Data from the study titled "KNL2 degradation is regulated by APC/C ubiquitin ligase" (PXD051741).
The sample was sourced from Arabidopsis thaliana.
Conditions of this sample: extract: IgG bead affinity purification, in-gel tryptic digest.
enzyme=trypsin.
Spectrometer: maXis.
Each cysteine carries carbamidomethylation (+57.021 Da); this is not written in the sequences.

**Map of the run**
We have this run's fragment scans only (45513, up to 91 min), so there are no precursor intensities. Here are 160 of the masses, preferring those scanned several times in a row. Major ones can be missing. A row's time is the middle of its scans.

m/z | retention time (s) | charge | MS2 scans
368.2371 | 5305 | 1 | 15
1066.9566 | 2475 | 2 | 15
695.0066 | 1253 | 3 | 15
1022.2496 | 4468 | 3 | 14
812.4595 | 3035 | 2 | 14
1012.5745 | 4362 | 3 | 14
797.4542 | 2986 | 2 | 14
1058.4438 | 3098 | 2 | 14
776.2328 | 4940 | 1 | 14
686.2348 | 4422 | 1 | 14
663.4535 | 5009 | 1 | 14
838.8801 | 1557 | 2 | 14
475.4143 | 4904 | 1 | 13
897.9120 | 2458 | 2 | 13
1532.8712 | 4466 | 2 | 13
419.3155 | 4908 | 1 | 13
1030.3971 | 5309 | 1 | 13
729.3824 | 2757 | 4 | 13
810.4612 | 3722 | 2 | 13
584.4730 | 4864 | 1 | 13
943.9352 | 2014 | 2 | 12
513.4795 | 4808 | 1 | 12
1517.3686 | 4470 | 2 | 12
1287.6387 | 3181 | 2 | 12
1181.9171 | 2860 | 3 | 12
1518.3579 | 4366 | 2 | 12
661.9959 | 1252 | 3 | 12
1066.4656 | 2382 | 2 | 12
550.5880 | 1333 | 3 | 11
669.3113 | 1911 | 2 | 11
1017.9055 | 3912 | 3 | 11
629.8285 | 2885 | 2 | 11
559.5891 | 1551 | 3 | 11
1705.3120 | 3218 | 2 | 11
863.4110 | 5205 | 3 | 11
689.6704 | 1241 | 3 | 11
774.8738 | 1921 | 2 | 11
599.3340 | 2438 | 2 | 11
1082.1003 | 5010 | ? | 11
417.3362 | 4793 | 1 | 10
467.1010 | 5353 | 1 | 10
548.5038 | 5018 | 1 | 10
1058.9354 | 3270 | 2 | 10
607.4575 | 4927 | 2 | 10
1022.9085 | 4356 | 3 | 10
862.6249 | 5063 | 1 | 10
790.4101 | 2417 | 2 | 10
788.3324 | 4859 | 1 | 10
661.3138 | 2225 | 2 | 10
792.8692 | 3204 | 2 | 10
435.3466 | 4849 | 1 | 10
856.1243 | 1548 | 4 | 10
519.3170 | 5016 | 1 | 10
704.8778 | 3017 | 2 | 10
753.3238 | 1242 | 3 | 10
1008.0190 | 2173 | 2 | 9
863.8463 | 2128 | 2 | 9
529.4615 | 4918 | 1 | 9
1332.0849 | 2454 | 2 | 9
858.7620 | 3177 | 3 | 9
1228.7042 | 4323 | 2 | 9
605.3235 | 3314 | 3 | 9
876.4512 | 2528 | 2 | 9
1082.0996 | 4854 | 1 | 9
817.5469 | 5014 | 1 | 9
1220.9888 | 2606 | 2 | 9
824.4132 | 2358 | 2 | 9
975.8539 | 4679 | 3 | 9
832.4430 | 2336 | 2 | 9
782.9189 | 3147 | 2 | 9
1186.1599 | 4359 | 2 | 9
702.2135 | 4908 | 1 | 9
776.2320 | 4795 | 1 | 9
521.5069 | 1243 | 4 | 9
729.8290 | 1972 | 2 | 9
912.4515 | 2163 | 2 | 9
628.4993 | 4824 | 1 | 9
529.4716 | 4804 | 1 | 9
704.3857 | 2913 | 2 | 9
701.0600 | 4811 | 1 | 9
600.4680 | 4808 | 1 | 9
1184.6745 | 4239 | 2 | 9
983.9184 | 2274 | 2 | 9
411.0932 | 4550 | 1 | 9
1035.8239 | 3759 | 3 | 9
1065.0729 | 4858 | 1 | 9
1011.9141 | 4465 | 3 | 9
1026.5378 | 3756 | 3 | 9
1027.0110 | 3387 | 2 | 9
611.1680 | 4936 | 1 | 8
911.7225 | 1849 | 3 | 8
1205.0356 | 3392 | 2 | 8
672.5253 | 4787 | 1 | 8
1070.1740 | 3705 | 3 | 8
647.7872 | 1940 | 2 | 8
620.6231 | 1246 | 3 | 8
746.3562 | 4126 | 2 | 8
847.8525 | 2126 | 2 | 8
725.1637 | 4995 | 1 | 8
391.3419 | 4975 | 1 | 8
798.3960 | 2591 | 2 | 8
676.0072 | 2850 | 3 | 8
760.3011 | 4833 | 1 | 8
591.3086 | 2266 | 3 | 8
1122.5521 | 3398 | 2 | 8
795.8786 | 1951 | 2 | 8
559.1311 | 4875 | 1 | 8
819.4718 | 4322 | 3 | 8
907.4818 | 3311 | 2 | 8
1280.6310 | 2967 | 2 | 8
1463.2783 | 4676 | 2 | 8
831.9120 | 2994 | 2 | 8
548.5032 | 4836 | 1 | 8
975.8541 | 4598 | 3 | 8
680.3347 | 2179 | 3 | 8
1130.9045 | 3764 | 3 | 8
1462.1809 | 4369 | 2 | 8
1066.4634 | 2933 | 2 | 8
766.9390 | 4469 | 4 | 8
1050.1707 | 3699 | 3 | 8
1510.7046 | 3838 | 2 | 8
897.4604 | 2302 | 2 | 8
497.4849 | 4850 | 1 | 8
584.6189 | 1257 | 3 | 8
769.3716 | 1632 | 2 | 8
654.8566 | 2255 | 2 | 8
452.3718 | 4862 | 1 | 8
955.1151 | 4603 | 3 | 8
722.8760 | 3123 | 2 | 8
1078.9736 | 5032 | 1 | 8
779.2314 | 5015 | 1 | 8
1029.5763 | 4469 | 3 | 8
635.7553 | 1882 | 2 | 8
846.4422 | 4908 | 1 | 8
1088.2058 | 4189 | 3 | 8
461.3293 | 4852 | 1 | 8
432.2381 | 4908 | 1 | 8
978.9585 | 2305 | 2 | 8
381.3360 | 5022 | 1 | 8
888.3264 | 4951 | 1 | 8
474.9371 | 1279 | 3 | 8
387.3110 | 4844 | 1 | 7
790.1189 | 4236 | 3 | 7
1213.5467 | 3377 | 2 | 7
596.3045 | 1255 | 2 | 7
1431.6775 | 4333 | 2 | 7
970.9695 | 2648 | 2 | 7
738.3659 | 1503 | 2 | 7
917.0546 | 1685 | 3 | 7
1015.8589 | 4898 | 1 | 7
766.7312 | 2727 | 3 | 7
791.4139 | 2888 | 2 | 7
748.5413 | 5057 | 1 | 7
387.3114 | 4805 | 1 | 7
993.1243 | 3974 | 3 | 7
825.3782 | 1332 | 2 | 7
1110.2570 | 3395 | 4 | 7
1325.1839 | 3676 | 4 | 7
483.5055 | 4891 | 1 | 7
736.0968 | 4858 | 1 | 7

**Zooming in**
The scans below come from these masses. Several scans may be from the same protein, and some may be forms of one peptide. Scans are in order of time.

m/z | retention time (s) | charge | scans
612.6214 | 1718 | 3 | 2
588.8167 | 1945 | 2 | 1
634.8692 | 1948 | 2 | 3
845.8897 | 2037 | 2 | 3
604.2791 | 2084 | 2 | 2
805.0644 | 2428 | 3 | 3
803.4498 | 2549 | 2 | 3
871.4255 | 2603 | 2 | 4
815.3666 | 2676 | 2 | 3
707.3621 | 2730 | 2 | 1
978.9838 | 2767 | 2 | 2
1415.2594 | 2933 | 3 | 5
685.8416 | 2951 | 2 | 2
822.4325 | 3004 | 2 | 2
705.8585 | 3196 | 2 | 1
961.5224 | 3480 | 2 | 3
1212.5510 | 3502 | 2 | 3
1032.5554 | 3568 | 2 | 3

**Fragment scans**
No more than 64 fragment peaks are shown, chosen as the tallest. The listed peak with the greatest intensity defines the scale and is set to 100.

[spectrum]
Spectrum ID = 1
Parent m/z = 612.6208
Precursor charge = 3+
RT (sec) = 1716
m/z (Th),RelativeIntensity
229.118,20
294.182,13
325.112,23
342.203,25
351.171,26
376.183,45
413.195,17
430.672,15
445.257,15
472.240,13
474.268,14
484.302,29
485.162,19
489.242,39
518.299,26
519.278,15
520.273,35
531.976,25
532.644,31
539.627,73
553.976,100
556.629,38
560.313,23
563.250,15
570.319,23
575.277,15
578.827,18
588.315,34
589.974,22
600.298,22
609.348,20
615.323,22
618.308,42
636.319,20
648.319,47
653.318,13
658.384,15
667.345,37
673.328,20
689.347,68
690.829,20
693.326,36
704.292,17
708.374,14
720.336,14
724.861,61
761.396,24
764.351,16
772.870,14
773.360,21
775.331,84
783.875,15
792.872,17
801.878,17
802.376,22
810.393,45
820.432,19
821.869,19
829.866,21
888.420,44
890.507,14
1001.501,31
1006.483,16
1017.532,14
Peptide candidates: {"ESGNDSEEVKLEEAATK": "90%"}
Ion assignments: 519.278 is y5+, 648.319 is y6+, 761.396 is y7+, 445.257 is y8++, 667.345 is y12++, 724.861 is y13++, 810.393 is y15++, 615.323 is y11-NH3++, 772.870 is y14-H2O++, 773.360 is y14-NH3++, 801.878 is y15-NH3++, 485.162 is b5-H2O+, 802.376 is y15-NH3++ iso1

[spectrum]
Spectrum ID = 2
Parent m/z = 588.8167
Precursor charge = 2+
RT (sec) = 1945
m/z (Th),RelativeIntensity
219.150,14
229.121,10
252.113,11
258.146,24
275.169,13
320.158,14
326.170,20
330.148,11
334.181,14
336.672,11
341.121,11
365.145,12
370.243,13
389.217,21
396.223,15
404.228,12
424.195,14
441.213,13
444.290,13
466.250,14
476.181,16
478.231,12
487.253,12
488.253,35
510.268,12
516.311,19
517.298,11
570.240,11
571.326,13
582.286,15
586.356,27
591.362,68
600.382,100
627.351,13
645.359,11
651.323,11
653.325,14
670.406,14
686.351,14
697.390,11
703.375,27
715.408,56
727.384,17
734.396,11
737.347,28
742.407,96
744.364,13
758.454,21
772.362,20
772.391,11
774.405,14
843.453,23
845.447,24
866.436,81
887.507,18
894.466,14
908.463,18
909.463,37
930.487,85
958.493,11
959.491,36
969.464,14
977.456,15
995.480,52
Peptide candidates: {"FVSTPEVIER": "99%"}
Ion assignments: 516.311 is y4+, 645.359 is y5+, 742.407 is y6+, 843.453 is y7+, 930.487 is y8+, 627.351 is y5-H2O+, 219.150 is a2+

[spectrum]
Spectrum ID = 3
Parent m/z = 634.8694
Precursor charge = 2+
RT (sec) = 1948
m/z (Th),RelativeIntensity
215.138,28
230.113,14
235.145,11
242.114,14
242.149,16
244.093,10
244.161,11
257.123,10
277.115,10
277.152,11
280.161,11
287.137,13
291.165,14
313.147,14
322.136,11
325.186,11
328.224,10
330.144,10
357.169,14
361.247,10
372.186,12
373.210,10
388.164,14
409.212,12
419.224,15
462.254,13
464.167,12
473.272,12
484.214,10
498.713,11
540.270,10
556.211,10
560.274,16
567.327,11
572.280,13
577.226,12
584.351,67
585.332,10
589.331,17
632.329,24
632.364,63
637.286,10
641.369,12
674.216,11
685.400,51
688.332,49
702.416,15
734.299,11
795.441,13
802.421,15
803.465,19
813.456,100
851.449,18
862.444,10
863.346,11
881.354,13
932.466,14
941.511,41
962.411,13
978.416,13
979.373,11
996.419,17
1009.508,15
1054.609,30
Peptide candidates: {"TILQQTPLQAR": "99%"}
Ion assignments: 813.456 is y7+, 941.511 is y8+, 1054.609 is y9+, 215.138 is b2+, 328.224 is b3+, 584.351 is b5+, 685.400 is b6+, 567.327 is y5-NH3+, 795.441 is y7-H2O+, 462.254 is y8-H2O++

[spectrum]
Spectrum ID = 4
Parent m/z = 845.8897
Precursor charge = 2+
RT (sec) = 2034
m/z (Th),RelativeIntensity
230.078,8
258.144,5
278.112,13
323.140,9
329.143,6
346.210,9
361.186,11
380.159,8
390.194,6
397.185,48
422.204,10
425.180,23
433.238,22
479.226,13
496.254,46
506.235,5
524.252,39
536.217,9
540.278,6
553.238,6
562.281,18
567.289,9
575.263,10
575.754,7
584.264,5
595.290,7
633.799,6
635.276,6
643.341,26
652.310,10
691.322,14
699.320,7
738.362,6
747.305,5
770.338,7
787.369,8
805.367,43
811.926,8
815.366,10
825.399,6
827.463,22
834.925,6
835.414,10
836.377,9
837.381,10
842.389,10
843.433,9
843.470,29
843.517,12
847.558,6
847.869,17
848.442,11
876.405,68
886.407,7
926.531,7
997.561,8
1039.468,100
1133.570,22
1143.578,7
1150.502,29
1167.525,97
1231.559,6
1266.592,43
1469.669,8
Peptide candidates: {"GYGFVQYANEESAQK": "99%"}
Ion assignments: 346.210 is y3+, 433.238 is y4+, 562.281 is y5+, 691.322 is y6+, 805.367 is y7+, 876.405 is y8+, 1039.468 is y9+, 1167.525 is y10+, 584.264 is y10++, 1266.592 is y11+, 633.799 is y11++, 278.112 is b3+, 425.180 is b4+, 524.252 is b5+, 652.310 is b6+, 815.366 is b7+, 886.407 is b8+, 258.144 is y2-NH3+, 1150.502 is y10-NH3+, 575.263 is y10-H2O++, 575.754 is y10-NH3++, 506.235 is b5-H2O+, 635.276 is b6-NH3+, 397.185 is a4+, 496.254 is a5+, 787.369 is a7+, 837.381 is parent-NH3++

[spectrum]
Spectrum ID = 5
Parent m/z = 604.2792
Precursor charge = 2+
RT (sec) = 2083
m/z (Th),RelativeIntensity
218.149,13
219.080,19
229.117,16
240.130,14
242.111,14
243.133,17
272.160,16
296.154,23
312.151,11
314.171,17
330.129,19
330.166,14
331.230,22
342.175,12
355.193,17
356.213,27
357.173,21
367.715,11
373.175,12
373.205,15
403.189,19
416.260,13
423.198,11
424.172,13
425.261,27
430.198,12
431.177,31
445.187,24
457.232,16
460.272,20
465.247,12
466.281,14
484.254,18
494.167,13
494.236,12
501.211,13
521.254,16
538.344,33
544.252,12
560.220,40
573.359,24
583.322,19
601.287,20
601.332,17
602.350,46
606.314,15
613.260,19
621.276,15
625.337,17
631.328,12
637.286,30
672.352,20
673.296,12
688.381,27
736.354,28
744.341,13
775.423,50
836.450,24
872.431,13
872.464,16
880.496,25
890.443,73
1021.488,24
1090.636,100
Peptide candidates: {"ADMDSDLELAK": "99%"}
Ion assignments: 218.149 is y2+, 331.230 is y3+, 460.272 is y4+, 573.359 is y5+, 688.381 is y6+, 775.423 is y7+, 890.443 is y8+, 1021.488 is y9+, 872.431 is y8-H2O+

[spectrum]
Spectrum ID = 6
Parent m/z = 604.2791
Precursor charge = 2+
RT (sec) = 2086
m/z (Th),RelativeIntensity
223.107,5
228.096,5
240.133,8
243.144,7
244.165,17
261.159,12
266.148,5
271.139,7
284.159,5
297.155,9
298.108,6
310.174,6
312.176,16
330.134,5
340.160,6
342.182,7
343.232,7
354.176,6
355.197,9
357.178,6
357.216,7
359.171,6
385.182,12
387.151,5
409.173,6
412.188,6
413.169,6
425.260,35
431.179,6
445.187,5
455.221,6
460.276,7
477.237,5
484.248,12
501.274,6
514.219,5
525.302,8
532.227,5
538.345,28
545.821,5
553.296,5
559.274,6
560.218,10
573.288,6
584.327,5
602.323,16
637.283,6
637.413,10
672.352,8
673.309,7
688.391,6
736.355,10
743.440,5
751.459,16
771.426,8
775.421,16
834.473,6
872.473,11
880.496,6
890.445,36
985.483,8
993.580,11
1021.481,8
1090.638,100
The same precursor as scan 5 and at about the same time. Recurring here: that scan's y4+, y6+, y7+, y8+ and y9+.
Peptide candidates: {"ADMDSDLELAK": "90%"}
Ion assignments: 460.276 is y4+, 688.391 is y6+, 775.421 is y7+, 890.445 is y8+, 1021.481 is y9+

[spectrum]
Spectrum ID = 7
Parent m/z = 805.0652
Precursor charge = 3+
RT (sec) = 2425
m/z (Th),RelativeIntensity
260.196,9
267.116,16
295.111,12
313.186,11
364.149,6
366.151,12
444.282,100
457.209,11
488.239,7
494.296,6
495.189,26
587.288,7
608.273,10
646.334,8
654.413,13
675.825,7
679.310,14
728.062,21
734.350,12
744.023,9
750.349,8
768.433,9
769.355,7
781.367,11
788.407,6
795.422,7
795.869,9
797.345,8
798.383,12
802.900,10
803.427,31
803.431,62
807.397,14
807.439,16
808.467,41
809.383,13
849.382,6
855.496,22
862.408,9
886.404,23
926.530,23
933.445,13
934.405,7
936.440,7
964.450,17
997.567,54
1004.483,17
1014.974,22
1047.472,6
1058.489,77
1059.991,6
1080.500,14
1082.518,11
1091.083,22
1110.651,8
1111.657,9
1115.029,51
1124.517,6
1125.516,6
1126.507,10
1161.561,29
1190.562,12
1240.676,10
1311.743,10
Peptide candidates: {"AIISTGVGQHQMWAAQFYNYK": "99%"}
Ion assignments: 587.288 is y4+, 734.350 is y5+, 862.408 is y6+, 933.445 is y7+, 1004.483 is y8+, 1190.562 is y9+, 886.404 is y14++, 964.450 is y16++, 1014.974 is y17++, 1058.489 is y18++, 1115.029 is y19++, 849.382 is y13-NH3++, 1125.516 is b20-NH3++

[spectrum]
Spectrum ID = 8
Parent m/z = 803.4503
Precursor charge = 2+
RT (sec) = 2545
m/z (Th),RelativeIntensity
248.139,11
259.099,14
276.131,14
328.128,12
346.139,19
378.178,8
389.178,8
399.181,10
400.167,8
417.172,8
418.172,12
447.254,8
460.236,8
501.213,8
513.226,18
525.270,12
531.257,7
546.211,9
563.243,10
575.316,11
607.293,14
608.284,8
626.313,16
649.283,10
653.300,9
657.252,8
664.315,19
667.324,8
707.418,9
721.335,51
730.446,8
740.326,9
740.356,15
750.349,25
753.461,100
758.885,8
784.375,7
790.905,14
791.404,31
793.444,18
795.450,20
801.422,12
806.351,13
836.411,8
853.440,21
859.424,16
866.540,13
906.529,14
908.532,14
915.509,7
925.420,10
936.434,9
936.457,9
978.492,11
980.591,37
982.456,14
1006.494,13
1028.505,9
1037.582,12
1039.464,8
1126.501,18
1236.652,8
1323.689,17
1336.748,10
Peptide candidates: {"TPAENINLPPALLSR": "90%"}
Ion assignments: 753.461 is y7+, 866.540 is y8+, 980.591 is y9+, 1336.748 is y12+, 399.181 is b4+, 513.226 is b5+, 626.313 is b6+, 740.356 is b7+, 853.440 is b8+, 836.411 is b8-NH3+, 525.270 is internal PAENI

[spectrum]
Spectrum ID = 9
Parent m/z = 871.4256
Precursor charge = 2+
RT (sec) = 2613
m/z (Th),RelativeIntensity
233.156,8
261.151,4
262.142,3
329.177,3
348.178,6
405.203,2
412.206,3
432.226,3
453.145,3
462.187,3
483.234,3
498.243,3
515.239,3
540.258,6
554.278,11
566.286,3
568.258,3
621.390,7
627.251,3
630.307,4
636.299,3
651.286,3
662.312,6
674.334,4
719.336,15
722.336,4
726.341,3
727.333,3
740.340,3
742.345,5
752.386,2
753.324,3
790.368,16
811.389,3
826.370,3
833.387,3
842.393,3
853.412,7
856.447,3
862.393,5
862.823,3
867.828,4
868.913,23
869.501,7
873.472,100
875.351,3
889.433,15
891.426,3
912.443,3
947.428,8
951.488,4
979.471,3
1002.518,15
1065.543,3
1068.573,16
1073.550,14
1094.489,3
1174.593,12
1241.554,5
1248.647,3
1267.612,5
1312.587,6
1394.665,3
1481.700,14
Peptide candidates: no peptide assigned

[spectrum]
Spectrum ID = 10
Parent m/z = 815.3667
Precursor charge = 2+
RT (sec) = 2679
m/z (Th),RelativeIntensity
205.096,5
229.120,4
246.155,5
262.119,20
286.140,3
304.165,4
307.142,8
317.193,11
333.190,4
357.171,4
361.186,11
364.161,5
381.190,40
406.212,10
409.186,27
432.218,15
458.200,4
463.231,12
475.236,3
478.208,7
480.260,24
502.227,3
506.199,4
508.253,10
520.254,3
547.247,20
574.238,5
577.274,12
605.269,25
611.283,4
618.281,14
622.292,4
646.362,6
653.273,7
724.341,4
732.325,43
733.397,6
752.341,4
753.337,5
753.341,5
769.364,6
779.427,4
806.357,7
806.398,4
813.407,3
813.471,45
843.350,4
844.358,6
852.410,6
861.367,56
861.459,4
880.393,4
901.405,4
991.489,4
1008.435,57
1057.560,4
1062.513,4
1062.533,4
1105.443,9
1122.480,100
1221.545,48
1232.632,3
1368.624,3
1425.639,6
Peptide candidates: {"GFGFVNFENADDAAR": "99%"}
Ion assignments: 246.155 is y2+, 317.193 is y3+, 432.218 is y4+, 547.247 is y5+, 618.281 is y6+, 732.325 is y7+, 861.367 is y8+, 1008.435 is y9+, 1122.480 is y10+, 1221.545 is y11+, 611.283 is y11++, 1368.624 is y12+, 1425.639 is y13+, 205.096 is b2+, 262.119 is b3+, 409.186 is b4+, 508.253 is b5+, 622.292 is b6+, 769.364 is b7+, 843.350 is y8-H2O+, 1105.443 is y10-NH3+, 605.269 is b6-NH3+, 752.341 is b7-NH3+, 880.393 is b8-H2O+, 381.190 is a4+, 480.260 is a5+, 806.357 is parent-H2O++, 304.165 is internal GFV, 361.186 is internal FVN

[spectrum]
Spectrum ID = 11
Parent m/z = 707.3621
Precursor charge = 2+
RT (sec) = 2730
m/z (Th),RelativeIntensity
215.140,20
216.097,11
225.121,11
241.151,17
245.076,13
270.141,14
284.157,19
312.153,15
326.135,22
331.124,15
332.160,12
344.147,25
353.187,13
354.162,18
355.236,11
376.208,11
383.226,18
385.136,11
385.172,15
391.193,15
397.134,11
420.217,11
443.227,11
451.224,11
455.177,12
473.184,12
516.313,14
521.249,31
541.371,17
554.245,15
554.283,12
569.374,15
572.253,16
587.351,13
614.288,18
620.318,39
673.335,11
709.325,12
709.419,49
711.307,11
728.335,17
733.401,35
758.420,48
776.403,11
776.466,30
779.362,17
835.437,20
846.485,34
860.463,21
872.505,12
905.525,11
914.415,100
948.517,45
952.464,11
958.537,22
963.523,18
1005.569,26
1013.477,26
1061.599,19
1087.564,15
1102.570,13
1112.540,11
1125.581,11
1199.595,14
Peptide candidates: {"LTSVVWNYFER": "99%"}
Ion assignments: 451.224 is y3+, 614.288 is y4+, 728.335 is y5+, 914.415 is y6+, 1013.477 is y7+, 1112.540 is y8+, 1199.595 is y9+, 215.140 is b2+, 711.307 is y5-NH3+, 284.157 is b3-H2O+, 383.226 is b4-H2O+

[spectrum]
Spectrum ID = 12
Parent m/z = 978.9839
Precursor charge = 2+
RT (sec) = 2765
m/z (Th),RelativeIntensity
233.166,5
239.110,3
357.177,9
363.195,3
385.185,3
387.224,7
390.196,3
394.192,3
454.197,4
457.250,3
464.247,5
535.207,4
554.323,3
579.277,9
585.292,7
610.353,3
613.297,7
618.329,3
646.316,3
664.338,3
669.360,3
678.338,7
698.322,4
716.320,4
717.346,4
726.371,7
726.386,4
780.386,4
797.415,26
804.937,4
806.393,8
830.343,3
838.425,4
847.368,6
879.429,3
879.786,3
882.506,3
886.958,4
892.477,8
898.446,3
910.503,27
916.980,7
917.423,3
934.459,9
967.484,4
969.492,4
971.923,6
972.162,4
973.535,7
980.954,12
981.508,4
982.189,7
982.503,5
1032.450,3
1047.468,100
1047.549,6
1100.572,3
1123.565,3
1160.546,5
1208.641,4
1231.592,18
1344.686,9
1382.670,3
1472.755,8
Peptide candidates: {"DIQQQLAIPNWEQAM(ox)R": "90%"}
Ion assignments: 1047.468 is y8+, 1160.546 is y9+, 1231.592 is y10+, 1344.686 is y11+, 1472.755 is y12+, 357.177 is b3+, 613.297 is b5+, 726.371 is b6+, 797.415 is b7+, 910.503 is b8+, 457.250 is y4-CH4SO+, 664.338 is y11-NH3++, 780.386 is b7-NH3+, 892.477 is b8-H2O+, 882.506 is a8+, 385.185 is internal QQQ

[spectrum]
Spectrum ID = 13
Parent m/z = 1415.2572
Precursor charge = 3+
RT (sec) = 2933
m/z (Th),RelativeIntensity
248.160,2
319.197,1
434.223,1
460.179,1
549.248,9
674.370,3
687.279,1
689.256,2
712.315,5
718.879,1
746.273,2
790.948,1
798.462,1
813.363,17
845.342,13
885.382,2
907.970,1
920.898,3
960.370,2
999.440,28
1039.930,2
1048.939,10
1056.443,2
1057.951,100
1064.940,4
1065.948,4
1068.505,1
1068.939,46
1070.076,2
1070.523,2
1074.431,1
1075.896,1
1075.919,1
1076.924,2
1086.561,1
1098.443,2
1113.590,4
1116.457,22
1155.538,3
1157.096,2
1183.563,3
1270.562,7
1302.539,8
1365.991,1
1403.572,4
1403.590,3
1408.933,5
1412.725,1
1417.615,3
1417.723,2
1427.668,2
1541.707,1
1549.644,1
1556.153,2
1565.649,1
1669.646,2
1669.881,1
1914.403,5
Peptide candidates: unknown

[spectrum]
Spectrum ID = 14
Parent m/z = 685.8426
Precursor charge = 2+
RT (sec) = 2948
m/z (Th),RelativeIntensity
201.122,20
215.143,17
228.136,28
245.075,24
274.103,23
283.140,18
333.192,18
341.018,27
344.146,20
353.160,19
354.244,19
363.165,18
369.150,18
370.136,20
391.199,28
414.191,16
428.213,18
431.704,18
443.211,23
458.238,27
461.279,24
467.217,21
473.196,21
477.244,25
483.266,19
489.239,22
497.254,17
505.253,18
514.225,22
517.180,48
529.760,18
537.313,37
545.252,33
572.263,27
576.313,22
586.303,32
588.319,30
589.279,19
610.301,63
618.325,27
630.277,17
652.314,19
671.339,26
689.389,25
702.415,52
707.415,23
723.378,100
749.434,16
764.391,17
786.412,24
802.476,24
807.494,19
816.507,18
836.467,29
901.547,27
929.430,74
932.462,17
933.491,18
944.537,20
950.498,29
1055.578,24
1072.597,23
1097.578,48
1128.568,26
Peptide candidates: {"SGEFNILNYWK": "99%"}
Ion assignments: 333.192 is y2+, 610.301 is y4+, 723.378 is y5+, 836.467 is y6+, 1097.578 is y8+, 274.103 is b3+, 933.491 is y7-NH3+, 391.199 is internal LNY

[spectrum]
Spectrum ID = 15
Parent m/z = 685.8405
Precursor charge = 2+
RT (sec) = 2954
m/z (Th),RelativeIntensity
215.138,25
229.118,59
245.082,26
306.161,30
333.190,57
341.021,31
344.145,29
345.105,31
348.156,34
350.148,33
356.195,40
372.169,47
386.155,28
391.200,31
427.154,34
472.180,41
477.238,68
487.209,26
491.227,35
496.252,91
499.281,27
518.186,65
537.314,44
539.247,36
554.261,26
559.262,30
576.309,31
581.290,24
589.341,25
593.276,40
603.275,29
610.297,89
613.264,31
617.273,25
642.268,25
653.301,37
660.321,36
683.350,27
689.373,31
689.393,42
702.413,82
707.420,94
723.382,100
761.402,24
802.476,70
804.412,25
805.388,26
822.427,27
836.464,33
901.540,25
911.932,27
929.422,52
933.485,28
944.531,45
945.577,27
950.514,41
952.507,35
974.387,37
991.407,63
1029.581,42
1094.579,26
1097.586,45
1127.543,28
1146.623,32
The same precursor as scan 14 and at about the same time. Recurring here: that scan's y2+, y4+, y5+, y6+ and y8+.
Peptide candidates: {"SGEFNILNYWK": "99%"}
Ion assignments: 333.190 is y2+, 496.252 is y3+, 610.297 is y4+, 723.382 is y5+, 836.464 is y6+, 950.514 is y7+, 1097.586 is y8+, 593.276 is y4-NH3+, 933.485 is y7-NH3+, 518.186 is b5-NH3+, 391.200 is internal LNY

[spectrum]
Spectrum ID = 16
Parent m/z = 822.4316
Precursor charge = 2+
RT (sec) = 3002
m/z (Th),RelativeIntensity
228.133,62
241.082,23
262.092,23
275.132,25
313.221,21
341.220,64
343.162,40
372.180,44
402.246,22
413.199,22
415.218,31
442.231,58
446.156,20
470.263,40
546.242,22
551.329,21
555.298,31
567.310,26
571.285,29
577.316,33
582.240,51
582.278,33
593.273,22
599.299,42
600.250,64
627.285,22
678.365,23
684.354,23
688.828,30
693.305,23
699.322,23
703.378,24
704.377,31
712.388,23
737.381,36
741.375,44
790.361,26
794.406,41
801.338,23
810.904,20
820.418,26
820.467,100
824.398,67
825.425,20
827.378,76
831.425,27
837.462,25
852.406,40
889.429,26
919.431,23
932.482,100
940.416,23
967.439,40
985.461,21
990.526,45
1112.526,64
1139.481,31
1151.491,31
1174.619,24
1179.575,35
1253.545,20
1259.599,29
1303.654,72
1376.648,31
Peptide candidates: {"NLIEEITQDSVNLR": "99%"}
Ion assignments: 402.246 is y3+, 703.378 is y6+, 831.425 is y7+, 932.482 is y8+, 1174.619 is y10+, 1303.654 is y11+, 228.133 is b2+, 341.220 is b3+, 470.263 is b4+, 599.299 is b5+, 712.388 is b6+, 582.278 is b5-NH3+, 313.221 is a3+, 372.180 is internal IEE

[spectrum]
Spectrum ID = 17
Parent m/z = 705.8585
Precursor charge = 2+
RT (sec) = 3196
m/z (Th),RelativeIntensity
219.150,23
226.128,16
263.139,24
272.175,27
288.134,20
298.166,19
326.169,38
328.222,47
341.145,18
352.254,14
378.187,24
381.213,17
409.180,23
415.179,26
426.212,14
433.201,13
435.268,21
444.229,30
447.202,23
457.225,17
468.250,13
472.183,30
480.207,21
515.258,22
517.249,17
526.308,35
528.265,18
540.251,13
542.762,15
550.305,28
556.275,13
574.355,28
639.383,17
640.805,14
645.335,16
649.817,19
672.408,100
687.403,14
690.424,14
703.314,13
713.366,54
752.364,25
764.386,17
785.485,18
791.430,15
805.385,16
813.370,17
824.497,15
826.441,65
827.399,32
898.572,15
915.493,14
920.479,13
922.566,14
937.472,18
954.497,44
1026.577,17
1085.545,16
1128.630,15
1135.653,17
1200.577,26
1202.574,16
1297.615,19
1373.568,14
Peptide candidates: {"LPDMQLYDLFR": "99%"}
Ion assignments: 435.268 is y3+, 713.366 is y5+, 826.441 is y6+, 954.497 is y7+, 1085.545 is y8+, 1200.577 is y9+, 1297.615 is y10+, 326.169 is b3+, 937.472 is y7-NH3+, 640.805 is y10-NH3++, 472.183 is internal PDMQ

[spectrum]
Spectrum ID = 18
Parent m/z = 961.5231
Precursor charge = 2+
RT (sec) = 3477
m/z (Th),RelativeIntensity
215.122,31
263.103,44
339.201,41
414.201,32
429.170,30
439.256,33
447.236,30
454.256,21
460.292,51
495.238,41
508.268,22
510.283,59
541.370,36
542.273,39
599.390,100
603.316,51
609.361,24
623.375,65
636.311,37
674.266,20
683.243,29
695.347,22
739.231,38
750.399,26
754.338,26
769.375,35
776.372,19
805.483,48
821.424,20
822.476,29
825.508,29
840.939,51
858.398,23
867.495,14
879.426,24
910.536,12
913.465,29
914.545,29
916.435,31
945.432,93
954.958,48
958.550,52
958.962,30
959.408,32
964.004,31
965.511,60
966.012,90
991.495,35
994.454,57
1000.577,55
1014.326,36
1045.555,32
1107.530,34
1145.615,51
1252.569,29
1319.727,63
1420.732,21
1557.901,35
Peptide candidates: {"GLLGDFFATSSNLPTLIR": "90%"}
Ion assignments: 599.390 is y5+, 1000.577 is y9+, 1319.727 is y12+, 603.316 is b6+, 821.424 is b8+, 1420.732 is b14+, 991.495 is b10-H2O+

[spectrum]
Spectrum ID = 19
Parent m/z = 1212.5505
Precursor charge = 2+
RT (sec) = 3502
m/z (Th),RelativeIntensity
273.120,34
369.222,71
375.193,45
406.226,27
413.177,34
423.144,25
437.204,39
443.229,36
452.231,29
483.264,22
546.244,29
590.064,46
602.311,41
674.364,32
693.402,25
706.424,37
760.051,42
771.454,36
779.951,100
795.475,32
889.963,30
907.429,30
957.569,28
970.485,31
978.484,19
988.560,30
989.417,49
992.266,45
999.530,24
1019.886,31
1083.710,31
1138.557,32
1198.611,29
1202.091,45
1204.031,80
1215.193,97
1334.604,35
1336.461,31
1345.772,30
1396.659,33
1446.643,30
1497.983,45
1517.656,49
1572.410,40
Peptide candidates: {"SLTDFLTEAGDFVNSDGGDGGPPR": "60%", "anything else": "40%"}
Ion assignments: 369.222 is y3+, 483.264 is y5+, 1446.643 is y15+, 1517.656 is y16+, 907.429 is b8+, 978.484 is b9+, 1396.659 is b13+, 1204.031 is parent-NH3++

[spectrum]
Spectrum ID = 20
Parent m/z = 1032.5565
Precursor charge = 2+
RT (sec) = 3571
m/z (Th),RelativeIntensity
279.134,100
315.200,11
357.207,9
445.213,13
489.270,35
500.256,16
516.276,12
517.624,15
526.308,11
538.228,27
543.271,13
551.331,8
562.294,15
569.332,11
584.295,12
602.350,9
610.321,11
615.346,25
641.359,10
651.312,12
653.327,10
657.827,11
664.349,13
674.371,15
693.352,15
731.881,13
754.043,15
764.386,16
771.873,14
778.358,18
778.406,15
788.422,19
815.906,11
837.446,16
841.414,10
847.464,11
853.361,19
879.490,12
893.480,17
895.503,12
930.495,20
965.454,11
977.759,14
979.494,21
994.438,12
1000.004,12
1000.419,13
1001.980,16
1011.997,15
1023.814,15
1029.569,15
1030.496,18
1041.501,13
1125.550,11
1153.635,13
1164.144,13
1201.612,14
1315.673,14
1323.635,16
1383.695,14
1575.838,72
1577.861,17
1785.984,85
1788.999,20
Peptide candidates: {"KVSPGDVVEFSGIFLPIPY": "85%", "anything else": "15%"}
Ion assignments: 279.134 is y2+, 489.270 is y4+, 602.350 is y5+, 1153.635 is y10+, 315.200 is b3+, 584.295 is b6+, 1315.673 is b13+, 731.881 is b14++, 1575.838 is b15+, 788.422 is b15++, 1785.984 is b17+, 893.480 is b17++

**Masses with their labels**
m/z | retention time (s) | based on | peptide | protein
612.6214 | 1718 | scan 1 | ESGNDSEEVKLEEAATK | IQD29
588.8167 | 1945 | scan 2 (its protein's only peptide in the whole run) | FVSTPEVIER | non-specific serine/threonine protein kinase (A0A7G2FDB0) (rests on one peptide)
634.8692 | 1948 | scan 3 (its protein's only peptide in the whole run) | TILQQTPLQAR | RBL (rests on one peptide)
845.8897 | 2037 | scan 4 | GYGFVQYANEESAQK | PAB2
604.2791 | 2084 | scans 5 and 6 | ADMDSDLELAK | MCM7
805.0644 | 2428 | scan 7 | AIISTGVGQHQMWAAQFYNYK | ALS
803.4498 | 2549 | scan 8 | TPAENINLPPALLSR | MCM7
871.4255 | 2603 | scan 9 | unlabelled | -
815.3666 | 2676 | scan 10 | GFGFVNFENADDAAR | PAB2
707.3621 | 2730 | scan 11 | LTSVVWNYFER | BED-type domain-containing protein (A0A178VM53)
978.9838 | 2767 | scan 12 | DIQQQLAIPNWEQAM(ox)R | ALS
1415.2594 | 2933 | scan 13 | unlabelled | -
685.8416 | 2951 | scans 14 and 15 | SGEFNILNYWK | BED-type domain-containing protein (A0A178VM53)
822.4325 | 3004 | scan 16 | NLIEEITQDSVNLR | ELT4
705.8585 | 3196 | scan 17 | LPDMQLYDLFR | ELT4
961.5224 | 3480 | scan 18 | GLLGDFFATSSNLPTLIR | ELT4
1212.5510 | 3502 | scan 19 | SLTDFLTEAGDFVNSDGGDGGPPR (uncertain) | ELT4, if the peptide is right
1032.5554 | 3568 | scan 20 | KVSPGDVVEFSGIFLPIPY | MCM7

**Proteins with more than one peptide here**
- Scans 4 and 10: 2 peptides of Polyadenylate-binding protein 2 (PAB2, P42731). These scans cover residues 165-179 and 256-270 of its 629 residues.
- Scans 5, 6, 8 and 20: 3 peptides of DNA replication licensing factor MCM7 (MCM7, P43299). These scans cover residues 258-276, 495-509 and 520-530 of its 716 residues.
- Scans 7 and 12: 2 peptides of Acetolactate synthase, chloroplastic (ALS, P17597). These scans cover residues 257-272 and 479-499 of its 670 residues.
- Scans 11, 14 and 15: 2 peptides of BED-type domain-containing protein (AXX17_At3g15430, A0A178VM53). These scans cover residues 16-26 and 581-591 of its 668 residues.
- Scans 16, 17 and 18: 3 peptides of Esterase/lipase/thioesterase family protein (ELT4, Q9FLL7). These scans cover residues 263-280, 474-484 and 574-587 of its 689 residues. Scan 19 may belong here too.